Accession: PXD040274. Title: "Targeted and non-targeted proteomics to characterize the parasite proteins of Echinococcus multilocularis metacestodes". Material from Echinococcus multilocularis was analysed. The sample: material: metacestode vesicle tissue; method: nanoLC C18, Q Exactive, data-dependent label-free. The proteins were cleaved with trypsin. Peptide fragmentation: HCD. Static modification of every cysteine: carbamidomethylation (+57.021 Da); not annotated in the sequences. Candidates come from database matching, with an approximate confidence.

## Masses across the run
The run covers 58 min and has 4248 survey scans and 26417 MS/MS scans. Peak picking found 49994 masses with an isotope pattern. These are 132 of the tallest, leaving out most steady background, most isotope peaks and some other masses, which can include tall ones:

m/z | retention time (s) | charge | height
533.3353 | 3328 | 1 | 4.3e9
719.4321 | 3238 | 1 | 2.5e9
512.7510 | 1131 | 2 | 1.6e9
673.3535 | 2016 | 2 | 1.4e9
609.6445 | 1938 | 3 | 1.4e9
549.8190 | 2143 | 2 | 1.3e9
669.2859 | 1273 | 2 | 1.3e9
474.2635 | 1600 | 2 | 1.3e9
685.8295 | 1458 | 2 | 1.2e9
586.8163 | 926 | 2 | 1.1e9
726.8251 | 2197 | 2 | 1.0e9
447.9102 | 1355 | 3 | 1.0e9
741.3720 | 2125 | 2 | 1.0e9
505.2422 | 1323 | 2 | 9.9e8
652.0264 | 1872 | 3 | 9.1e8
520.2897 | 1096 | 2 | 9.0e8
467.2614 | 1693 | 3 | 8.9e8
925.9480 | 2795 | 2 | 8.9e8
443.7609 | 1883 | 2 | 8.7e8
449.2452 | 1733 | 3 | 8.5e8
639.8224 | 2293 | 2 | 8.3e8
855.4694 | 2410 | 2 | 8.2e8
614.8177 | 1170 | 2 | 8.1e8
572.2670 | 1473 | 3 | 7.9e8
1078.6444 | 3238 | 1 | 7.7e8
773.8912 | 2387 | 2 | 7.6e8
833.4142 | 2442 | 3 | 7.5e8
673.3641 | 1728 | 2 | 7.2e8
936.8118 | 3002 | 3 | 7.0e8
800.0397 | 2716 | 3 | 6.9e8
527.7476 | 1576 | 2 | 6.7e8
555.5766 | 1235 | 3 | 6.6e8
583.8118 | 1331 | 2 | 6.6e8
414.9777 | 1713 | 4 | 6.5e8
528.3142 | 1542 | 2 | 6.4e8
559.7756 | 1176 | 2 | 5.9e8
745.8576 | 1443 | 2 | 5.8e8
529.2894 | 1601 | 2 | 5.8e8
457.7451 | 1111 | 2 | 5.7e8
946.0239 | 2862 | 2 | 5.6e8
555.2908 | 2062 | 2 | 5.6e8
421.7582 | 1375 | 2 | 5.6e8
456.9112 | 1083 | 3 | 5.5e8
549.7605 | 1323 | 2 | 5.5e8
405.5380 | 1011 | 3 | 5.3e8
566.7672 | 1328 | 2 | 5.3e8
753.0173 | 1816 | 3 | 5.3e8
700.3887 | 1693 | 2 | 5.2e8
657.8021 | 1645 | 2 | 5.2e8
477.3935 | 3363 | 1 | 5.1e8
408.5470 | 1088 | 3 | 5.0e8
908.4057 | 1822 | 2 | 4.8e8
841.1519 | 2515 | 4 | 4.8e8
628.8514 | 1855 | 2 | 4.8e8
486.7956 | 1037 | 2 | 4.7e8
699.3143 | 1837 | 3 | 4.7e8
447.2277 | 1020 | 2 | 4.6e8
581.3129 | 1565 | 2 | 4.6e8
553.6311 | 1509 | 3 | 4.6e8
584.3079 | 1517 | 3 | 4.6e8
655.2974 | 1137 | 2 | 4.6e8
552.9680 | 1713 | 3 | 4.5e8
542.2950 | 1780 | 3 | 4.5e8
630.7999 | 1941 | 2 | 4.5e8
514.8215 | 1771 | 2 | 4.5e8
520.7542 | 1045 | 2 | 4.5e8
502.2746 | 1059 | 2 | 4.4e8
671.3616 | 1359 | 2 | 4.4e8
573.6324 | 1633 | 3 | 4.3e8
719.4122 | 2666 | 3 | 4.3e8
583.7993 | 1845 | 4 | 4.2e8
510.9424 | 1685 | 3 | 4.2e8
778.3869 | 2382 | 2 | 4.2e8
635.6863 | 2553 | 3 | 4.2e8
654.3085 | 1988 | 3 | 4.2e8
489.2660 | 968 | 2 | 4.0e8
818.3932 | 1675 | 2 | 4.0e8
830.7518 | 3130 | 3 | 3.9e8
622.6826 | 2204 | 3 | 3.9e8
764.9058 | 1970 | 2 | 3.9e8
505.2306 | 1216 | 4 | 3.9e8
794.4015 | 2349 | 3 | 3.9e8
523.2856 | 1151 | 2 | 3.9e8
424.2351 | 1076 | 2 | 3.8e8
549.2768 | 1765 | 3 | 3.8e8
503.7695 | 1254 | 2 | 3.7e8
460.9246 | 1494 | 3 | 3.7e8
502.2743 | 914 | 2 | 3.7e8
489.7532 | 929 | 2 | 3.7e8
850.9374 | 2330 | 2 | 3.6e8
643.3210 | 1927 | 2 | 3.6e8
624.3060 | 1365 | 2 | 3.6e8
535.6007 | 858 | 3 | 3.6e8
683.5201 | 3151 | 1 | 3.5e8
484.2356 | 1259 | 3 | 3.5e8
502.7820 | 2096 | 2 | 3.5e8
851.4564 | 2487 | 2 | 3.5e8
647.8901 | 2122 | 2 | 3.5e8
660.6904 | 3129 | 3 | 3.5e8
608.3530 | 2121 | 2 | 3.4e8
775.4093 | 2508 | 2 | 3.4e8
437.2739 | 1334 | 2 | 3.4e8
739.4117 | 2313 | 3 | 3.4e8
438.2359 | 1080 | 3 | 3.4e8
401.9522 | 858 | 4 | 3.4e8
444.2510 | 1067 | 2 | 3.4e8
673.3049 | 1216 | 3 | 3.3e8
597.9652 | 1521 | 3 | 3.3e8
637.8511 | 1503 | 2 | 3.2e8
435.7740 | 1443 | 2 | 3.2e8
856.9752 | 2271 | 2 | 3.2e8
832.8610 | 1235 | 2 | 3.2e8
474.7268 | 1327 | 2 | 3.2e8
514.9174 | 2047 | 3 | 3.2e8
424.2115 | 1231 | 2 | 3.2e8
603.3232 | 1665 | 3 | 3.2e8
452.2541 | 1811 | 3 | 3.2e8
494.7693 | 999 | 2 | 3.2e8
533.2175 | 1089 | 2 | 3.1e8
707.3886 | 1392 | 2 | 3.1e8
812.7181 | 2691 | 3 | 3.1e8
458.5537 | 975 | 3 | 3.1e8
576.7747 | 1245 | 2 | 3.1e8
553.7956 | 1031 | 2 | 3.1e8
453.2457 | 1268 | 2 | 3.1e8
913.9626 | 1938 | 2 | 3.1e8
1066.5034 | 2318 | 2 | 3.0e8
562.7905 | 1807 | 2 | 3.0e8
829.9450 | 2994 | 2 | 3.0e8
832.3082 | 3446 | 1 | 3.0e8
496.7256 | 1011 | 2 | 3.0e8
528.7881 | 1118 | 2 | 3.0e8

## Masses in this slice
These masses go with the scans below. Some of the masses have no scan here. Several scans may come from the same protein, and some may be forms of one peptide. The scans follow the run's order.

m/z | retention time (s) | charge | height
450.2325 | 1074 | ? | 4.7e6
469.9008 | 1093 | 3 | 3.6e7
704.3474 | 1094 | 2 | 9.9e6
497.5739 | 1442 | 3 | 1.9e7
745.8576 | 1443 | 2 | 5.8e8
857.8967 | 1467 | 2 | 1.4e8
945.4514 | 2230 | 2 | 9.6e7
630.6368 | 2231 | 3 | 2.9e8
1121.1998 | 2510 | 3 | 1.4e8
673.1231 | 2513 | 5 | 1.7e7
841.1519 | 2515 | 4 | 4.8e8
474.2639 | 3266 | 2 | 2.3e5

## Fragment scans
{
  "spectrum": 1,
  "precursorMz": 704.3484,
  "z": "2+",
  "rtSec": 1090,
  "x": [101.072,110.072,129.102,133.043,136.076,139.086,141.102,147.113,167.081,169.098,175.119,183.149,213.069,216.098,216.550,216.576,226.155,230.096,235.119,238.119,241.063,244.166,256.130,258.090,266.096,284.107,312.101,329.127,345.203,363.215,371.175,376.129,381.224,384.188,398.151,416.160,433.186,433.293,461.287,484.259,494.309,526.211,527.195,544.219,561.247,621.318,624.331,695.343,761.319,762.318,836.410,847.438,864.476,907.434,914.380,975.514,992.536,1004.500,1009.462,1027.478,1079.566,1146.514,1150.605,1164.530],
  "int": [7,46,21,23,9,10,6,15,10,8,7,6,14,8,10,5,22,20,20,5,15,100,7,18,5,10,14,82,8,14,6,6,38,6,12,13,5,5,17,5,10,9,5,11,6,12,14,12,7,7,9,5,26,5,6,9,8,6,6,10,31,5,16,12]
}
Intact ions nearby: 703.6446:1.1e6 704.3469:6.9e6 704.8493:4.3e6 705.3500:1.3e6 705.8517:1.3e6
Peptide: CPASQCPIIHPK, probability 0.99
Fragment ions:
  101.072 immonium Q
  110.072 immonium H
  129.102 y1-18
  133.043 a1
  141.102 internal PA-28
  147.113 y1
  169.098 internal PA
  216.098 internal SQ
  226.155 y2-18
  230.096 a2
  235.119 internal HP
  238.119 internal PAS-18
  244.166 y2
  256.130 internal PAS
  258.090 b2
  329.127 b3
  363.215 y3-18
  371.175 internal CPI
  376.129 internal SQC
  381.224 y3
  384.188 internal PASQ
  398.151 b4-18
  416.160 b4
  461.287 internal PIIH
  484.259 internal CPII
  494.309 y4
  526.211 b5-18
  527.195 b5-17
  544.219 b5
  624.331 y11^2
  695.343 precursor-18^2
  864.476 y7
  914.380 b8
  975.514 y8-17
  992.536 y8
  1009.462 b9-18
  1027.478 b9
  1079.566 y9
  1146.514 b10-18
  1150.605 y10
  1164.530 b10

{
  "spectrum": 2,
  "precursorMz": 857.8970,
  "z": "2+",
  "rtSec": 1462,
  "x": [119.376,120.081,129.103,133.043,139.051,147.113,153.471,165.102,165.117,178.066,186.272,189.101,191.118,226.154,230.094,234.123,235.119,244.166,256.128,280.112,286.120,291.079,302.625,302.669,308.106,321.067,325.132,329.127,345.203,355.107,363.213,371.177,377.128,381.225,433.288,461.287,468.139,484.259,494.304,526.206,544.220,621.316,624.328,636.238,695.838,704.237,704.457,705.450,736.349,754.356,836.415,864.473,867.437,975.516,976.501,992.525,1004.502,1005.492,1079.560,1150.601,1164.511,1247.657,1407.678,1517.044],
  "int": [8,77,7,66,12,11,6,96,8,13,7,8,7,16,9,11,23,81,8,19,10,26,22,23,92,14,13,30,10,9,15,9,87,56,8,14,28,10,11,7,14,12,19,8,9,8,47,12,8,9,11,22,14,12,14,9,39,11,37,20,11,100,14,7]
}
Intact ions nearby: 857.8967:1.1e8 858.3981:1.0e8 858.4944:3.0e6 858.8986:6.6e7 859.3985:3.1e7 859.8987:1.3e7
Compared with scan 1, the neutral mass is about 307.10 Da heavier. The peaks in common include that scan's y2, y3, y4, y7, y8, y9, y10 and y11^2. Moved by the same mass: that scan's b3 to 636.238 (b5 here).
Peptide: FCCPASQCPIIHPK, probability 0.99
Fragment ions:
  120.081 immonium F
  129.103 y1-18
  133.043 immonium C(cam)
  147.113 y1
  226.154 y2-18
  235.119 internal HP
  244.166 y2
  256.128 internal PAS
  280.112 a2
  308.106 b2
  321.067 internal CC
  329.127 internal CPA
  363.213 y3-18
  371.177 internal CPI
  381.225 y3
  461.287 internal PIIH
  468.139 b3
  484.259 internal CPII
  494.304 y4
  544.220 internal PASQC
  624.328 y11^2
  636.238 b5
  695.838 y12-17^2
  704.457 y6
  864.473 y7
  975.516 y8-17
  992.525 y8
  1079.560 y9
  1150.601 y10
  1247.657 y11
  1407.678 y12

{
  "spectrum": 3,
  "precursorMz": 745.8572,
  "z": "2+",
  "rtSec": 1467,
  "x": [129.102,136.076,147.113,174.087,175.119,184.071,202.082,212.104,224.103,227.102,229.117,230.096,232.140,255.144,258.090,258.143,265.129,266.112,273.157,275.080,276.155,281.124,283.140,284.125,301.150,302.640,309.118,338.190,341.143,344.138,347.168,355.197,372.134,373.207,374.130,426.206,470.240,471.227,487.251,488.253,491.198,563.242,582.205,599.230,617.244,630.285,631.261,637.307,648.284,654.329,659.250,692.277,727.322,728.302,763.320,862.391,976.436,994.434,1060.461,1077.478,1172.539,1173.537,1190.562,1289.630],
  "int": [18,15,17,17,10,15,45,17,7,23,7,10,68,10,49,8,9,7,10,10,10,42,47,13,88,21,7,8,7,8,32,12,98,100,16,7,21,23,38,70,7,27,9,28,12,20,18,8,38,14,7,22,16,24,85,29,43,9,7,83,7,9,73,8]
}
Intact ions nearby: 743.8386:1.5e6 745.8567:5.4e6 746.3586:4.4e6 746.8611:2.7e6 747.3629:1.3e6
Peptide: NSVLTNVAETDDGR, probability 0.99
Fragment ions:
  174.087 a2
  175.119 y1
  184.071 b2-18
  202.082 b2
  232.140 y2
  273.157 a3
  283.140 b3-18
  284.125 b3-17
  301.150 b3
  347.168 y3
  563.242 y5
  763.320 y7
  862.391 y8
  976.436 y9
  1060.461 y10-17
  1077.478 y10
  1173.537 y11-17
  1190.562 y11
  1289.630 y12

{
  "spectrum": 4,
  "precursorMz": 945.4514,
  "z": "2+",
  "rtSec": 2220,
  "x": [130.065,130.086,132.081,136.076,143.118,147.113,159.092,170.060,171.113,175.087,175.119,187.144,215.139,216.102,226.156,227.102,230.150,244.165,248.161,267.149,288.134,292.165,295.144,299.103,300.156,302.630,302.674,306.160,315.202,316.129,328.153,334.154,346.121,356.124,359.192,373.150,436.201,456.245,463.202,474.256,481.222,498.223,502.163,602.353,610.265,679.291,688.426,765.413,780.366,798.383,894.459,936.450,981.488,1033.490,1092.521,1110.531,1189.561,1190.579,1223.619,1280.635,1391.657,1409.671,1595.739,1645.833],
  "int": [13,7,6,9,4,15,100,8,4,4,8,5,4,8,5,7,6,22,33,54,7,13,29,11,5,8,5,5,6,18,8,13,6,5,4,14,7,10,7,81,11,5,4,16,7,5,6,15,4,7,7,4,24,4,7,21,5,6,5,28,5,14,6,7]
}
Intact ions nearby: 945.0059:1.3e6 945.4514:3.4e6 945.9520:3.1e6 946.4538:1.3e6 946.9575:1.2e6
Peptide: FFWEGLESEYKPETK, probability 0.99
Fragment ions:
  130.086 y1-17
  136.076 immonium Y
  143.118 internal GL-28
  147.113 y1
  159.092 immonium W
  171.113 internal GL
  226.156 internal KP
  227.102 internal PE
  230.150 y2-18
  248.161 y2
  267.149 a2
  288.134 internal WE-28
  292.165 internal YK
  295.144 b2
  300.156 internal EGL
  306.160 internal FW-28
  316.129 internal WE
  334.154 internal FW
  346.121 internal ESE
  359.192 y3-18
  373.150 internal WEG
  456.245 y4-18
  474.256 y4
  481.222 b3
  602.353 y5
  610.265 b4
  765.413 y6
  780.366 b6
  798.383 y13^2
  894.459 y7
  936.450 precursor-18^2
  981.488 y8
  1092.521 y9-18
  1110.531 y9
  1223.619 y10
  1280.635 y11
  1391.657 y12-18
  1409.671 y12

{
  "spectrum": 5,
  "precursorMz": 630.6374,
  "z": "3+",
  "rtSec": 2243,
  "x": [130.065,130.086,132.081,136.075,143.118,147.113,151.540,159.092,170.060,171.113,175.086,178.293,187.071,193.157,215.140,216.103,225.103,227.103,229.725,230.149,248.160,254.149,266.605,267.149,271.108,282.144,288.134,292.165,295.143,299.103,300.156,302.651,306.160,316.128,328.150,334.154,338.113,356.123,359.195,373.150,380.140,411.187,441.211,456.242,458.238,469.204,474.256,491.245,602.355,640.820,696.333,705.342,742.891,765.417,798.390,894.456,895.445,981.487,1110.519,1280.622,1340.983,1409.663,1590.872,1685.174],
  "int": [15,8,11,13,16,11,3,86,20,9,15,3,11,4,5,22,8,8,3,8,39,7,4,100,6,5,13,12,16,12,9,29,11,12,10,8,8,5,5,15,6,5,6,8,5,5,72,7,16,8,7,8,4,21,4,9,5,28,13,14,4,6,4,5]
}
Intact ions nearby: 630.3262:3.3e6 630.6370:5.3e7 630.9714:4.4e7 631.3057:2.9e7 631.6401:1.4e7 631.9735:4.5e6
The same neutral mass as scan 4, in a different charge state and at about the same time. The peaks in common include scan 4's y5, y6, y7, y8, y9, y11, y12 and y13^2.
Peptide: FFWEGLESEYKPETK, probability 0.99
Fragment ions:
  130.086 y1-17
  136.075 immonium Y
  143.118 internal GL-28
  147.113 y1
  159.092 immonium W
  171.113 internal GL
  187.071 internal EG
  227.103 internal PE
  230.149 y2-18
  248.160 y2
  267.149 a2
  282.144 internal EGL-18
  288.134 internal WE-28
  292.165 internal YK
  295.143 b2
  300.156 internal EGL
  306.160 internal FW-28
  316.128 internal WE
  328.150 internal PET
  334.154 internal FW
  359.195 y3-18
  373.150 internal WEG
  456.242 y4-18
  474.256 y4
  491.245 y8^2
  602.355 y5
  640.820 y11^2
  696.333 y12-18^2
  705.342 y12^2
  765.417 y6
  798.390 y13^2
  894.456 y7
  981.487 y8
  1110.519 y9
  1280.622 y11
  1409.663 y12

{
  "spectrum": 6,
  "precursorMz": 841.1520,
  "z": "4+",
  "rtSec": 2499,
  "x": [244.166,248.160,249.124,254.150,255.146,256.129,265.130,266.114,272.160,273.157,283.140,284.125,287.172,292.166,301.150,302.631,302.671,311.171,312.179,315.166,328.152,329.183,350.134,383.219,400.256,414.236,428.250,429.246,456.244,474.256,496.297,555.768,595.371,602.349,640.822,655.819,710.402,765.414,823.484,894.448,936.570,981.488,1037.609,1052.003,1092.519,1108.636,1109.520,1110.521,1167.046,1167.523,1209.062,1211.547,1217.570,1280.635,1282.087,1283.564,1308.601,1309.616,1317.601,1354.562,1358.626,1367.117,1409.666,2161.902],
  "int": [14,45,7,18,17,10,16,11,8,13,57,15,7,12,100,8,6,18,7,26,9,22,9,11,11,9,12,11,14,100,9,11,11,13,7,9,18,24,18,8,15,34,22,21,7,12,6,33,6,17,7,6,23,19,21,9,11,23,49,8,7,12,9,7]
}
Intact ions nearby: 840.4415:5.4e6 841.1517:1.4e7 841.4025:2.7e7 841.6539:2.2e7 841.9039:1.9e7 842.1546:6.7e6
Relative to scan 5, the neutral mass is about 1471.69 Da heavier. Shared peaks include that scan's y5, y6, y7, y8, y9, y11, y11^2 and y12.
Peptide: NSVLTNVAETDDGRFFWEGLESEYKPETK, probability 0.99
Fragment ions:
  248.160 y2
  273.157 a3
  283.140 b3-18
  284.125 b3-17
  292.166 internal YK
  301.150 b3
  311.171 internal LTN-18
  315.166 internal TNV
  328.152 internal PET
  329.183 internal LTN
  414.236 b4
  428.250 internal VLTN
  456.244 y4-18
  474.256 y4
  555.768 y9^2
  602.349 y5
  640.822 y11^2
  765.414 y6
  894.448 y7
  981.488 y8
  1052.003 y17^2
  1092.519 y9-18
  1109.520 y18^2
  1110.521 y9
  1167.046 y19^2
  1209.062 y20-17^2
  1217.570 y20^2
  1280.635 y11
  1282.087 y21^2
  1308.601 y22-18^2
  1317.601 y22^2
  1358.626 y23-17^2
  1367.117 y23^2
  1409.666 y12

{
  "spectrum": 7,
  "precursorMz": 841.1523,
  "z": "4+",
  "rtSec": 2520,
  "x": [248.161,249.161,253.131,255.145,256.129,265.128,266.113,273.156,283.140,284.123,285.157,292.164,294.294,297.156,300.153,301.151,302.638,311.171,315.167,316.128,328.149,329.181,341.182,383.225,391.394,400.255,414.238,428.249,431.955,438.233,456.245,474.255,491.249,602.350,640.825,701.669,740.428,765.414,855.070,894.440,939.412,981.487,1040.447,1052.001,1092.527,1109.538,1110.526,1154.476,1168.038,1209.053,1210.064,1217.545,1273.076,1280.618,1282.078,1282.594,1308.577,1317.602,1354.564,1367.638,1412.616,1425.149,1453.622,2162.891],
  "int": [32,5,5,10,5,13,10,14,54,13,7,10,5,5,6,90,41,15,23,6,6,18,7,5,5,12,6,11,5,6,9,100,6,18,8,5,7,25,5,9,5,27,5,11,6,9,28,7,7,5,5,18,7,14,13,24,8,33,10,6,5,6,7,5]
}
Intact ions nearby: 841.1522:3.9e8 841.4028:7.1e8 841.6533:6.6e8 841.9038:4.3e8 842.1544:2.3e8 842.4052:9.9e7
The same precursor as scan 6 and at about the same time. The peaks in common include that scan's y9, y11, y11^2, y17^2, y18^2, y20^2, y21^2 and y22^2.
Peptide: NSVLTNVAETDDGRFFWEGLESEYKPETK, probability 0.99
Fragment ions:
  248.161 y2
  273.156 a3
  283.140 b3-18
  284.123 b3-17
  285.157 internal NVA
  292.164 internal YK
  297.156 internal TNV-18
  300.153 internal VAE
  301.151 b3
  311.171 internal LTN-18
  315.167 internal TNV
  316.128 internal WE
  328.149 internal PET
  329.181 internal LTN
  414.238 b4
  428.249 internal VLTN
  456.245 y4-18
  474.255 y4
  491.249 y8^2
  602.350 y5
  640.825 y11^2
  701.669 y17^3
  765.414 y6
  855.070 y21^3
  894.440 y7
  981.487 y8
  1052.001 y17^2
  1092.527 y9-18
  1109.538 y18^2
  1110.526 y9
  1209.053 y20-17^2
  1217.545 y20^2
  1273.076 y21-18^2
  1280.618 y11
  1282.078 y21^2
  1308.577 y22-18^2
  1317.602 y22^2

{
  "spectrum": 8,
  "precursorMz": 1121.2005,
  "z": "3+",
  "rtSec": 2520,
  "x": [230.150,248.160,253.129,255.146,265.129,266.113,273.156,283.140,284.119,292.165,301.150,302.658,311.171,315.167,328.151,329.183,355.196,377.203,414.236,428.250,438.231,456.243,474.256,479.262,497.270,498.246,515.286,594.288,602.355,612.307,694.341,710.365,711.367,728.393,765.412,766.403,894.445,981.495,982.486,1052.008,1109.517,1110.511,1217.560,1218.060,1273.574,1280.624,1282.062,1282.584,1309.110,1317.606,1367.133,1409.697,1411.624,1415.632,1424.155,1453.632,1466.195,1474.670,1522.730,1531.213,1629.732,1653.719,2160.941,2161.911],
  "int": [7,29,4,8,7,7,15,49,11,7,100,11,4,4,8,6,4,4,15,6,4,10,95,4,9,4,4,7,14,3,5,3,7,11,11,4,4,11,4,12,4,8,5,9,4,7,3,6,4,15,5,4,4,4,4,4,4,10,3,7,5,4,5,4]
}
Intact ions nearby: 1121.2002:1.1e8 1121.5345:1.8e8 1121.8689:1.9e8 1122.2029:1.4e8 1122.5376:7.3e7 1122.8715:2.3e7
The same neutral mass as scan 7, at another charge and at about the same time. The peaks in common include that scan's y8, y9, y11, y17^2, y18^2, y20^2, y21^2 and y22^2.
Peptide: NSVLTNVAETDDGRFFWEGLESEYKPETK, probability 0.99
Fragment ions:
  230.150 y2-18
  248.160 y2
  273.156 a3
  283.140 b3-18
  284.119 b3-17
  292.165 internal YK
  301.150 b3
  311.171 internal LTN-18
  315.167 internal TNV
  328.151 internal PET
  329.183 internal LTN
  355.196 internal KPE
  377.203 y3
  414.236 b4
  428.250 internal VLTN
  456.243 y4-18
  474.256 y4
  497.270 b5-18
  498.246 b5-17
  515.286 b5
  602.355 y5
  612.307 y10^2
  711.367 b7-17
  728.393 b7
  765.412 y6
  894.445 y7
  981.495 y8
  1052.008 y17^2
  1109.517 y18^2
  1110.511 y9
  1217.560 y20^2
  1218.060 y20^2 isotope
  1273.574 y21-17^2
  1280.624 y11
  1282.062 y21^2
  1309.110 y22-17^2
  1317.606 y22^2
  1367.133 y23^2
  1409.697 y12
  1415.632 y24-17^2
  1424.155 y24^2
  1466.195 y25-17^2
  1474.670 y25^2
  1522.730 y26-17^2
  1531.213 y26^2

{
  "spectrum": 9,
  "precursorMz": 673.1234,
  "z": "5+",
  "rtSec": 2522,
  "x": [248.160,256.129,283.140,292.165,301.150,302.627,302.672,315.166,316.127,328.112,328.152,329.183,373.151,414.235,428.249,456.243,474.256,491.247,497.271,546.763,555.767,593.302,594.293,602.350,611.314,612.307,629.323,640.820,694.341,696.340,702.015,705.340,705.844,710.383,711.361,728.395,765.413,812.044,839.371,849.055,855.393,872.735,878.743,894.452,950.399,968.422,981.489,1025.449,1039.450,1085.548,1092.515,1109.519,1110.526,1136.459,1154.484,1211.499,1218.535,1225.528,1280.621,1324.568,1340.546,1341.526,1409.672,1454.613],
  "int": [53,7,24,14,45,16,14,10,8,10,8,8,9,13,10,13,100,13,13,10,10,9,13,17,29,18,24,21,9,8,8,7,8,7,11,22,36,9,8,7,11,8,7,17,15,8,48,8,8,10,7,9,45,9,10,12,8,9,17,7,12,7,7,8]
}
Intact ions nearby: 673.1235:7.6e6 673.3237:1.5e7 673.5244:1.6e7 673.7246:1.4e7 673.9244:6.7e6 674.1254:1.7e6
The same neutral mass as scan 7, at another charge and at about the same time. The peaks in common include scan 7's y6, y7, y8, y8^2, y9, y11, y11^2 and y18^2.
Peptide: NSVLTNVAETDDGRFFWEGLESEYKPETK, probability 0.99
Fragment ions:
  248.160 y2
  283.140 b3-18
  292.165 internal YK
  301.150 b3
  315.166 internal TNV
  316.127 internal WE
  328.152 internal PET
  329.183 internal LTN
  373.151 internal WEG
  414.235 b4
  428.249 internal VLTN
  456.243 y4-18
  474.256 y4
  491.247 y8^2
  497.271 b5-18
  546.763 y9-18^2
  555.767 y9^2
  602.350 y5
  611.314 b6-18
  612.307 y10^2
  629.323 b6
  640.820 y11^2
  696.340 y12-18^2
  705.340 y12^2
  705.844 y12^2 isotope
  710.383 b7-18
  711.361 b7-17
  728.395 b7
  765.413 y6
  812.044 y20^3
  878.743 y22^3
  894.452 y7
  981.489 y8
  1092.515 y9-18
  1109.519 y18^2
  1110.526 y9
  1280.621 y11
  1409.672 y12

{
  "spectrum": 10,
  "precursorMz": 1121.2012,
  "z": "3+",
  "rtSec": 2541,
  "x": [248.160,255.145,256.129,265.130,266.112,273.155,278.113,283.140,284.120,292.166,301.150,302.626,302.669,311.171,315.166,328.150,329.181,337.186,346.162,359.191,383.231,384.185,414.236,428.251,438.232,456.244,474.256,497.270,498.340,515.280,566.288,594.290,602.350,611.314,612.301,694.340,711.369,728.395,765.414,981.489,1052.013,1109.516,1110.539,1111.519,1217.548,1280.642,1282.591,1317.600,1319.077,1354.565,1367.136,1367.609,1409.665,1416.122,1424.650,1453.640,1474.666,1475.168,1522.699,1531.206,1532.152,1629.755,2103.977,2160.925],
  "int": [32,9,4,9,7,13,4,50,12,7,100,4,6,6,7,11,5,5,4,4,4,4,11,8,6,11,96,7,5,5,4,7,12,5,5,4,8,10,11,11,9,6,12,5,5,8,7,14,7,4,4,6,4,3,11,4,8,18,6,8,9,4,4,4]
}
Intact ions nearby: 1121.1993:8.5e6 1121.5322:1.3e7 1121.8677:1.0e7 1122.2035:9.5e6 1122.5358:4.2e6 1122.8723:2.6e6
The same neutral mass as scan 9, in a different charge state and at about the same time. Shared peaks include scan 9's y5, y6, y8, y9, y10^2, y11, y12 and y18^2.
Peptide: NSVLTNVAETDDGRFFWEGLESEYKPETK, probability 0.99
Fragment ions:
  248.160 y2
  273.155 a3
  283.140 b3-18
  284.120 b3-17
  292.166 internal YK
  301.150 b3
  311.171 internal LTN-18
  315.166 internal TNV
  328.150 internal PET
  329.181 internal LTN
  359.191 y3-18
  414.236 b4
  428.251 internal VLTN
  456.244 y4-18
  474.256 y4
  497.270 b5-18
  515.280 b5
  602.350 y5
  611.314 b6-18
  612.301 y10^2
  711.369 b7-17
  728.395 b7
  765.414 y6
  981.489 y8
  1052.013 y17^2
  1109.516 y18^2
  1110.539 y9
  1217.548 y20^2
  1280.642 y11
  1317.600 y22^2
  1367.136 y23^2
  1409.665 y12
  1474.666 y25^2
  1475.168 y25^2 isotope
  1522.699 y26-17^2
  1531.206 y26^2

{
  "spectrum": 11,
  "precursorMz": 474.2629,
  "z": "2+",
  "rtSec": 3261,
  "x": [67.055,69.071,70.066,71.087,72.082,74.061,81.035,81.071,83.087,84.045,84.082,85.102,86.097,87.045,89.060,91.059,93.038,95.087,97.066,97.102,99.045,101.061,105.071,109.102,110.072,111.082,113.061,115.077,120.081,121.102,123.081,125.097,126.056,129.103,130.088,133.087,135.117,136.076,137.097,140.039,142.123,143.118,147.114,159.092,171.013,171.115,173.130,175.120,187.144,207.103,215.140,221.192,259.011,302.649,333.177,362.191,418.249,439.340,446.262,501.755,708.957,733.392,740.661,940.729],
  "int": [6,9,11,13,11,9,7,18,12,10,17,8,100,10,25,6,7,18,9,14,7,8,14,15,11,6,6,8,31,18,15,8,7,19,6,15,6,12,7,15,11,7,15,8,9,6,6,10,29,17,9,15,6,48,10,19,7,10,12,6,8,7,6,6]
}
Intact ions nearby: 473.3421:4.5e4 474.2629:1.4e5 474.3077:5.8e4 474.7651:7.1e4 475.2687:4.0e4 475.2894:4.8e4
Peptide: LTTWLGEK, probability 0.95
Fragment ions:
  74.061 immonium T
  84.045 immonium E-18
  84.082 immonium K-17
  86.097 immonium L/I
  129.103 y1-18
  130.088 y1-17
  147.114 y1
  159.092 immonium W
  187.144 a2
  215.140 b2
  333.177 y3
  446.262 y4
  733.392 y6

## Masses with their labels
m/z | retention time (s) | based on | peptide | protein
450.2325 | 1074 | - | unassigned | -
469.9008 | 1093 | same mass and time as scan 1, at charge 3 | CPASQCPIIHPK | phosphoenolpyruvate carboxykinase (GTP) (I3NX80)
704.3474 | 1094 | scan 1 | CPASQCPIIHPK | phosphoenolpyruvate carboxykinase (GTP) (I3NX80)
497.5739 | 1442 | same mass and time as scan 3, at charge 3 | NSVLTNVAETDDGR | phosphoenolpyruvate carboxykinase (GTP) (I3NX80)
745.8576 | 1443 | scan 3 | NSVLTNVAETDDGR | phosphoenolpyruvate carboxykinase (GTP) (I3NX80)
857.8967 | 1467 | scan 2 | FCCPASQCPIIHPK | phosphoenolpyruvate carboxykinase (GTP) (I3NX80)
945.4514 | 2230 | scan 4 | FFWEGLESEYKPETK | phosphoenolpyruvate carboxykinase (GTP) (I3NX80)
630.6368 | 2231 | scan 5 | FFWEGLESEYKPETK | phosphoenolpyruvate carboxykinase (GTP) (I3NX80)
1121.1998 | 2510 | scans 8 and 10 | NSVLTNVAETDDGRFFWEGLESEYKPETK | phosphoenolpyruvate carboxykinase (GTP) (I3NX80)
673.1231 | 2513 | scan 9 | NSVLTNVAETDDGRFFWEGLESEYKPETK | phosphoenolpyruvate carboxykinase (GTP) (I3NX80)
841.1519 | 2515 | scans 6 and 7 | NSVLTNVAETDDGRFFWEGLESEYKPETK | phosphoenolpyruvate carboxykinase (GTP) (I3NX80)
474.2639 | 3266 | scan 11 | LTTWLGEK | phosphoenolpyruvate carboxykinase (GTP) (I3NX80)

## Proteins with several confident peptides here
- Scans 1, 2, 3, 4, 5, 6, 7, 8, 9, 10 and 11: 6 peptides of phosphoenolpyruvate carboxykinase (GTP) (I3NX80). These scans cover residues 376-412 and 430-443 of its 644 residues.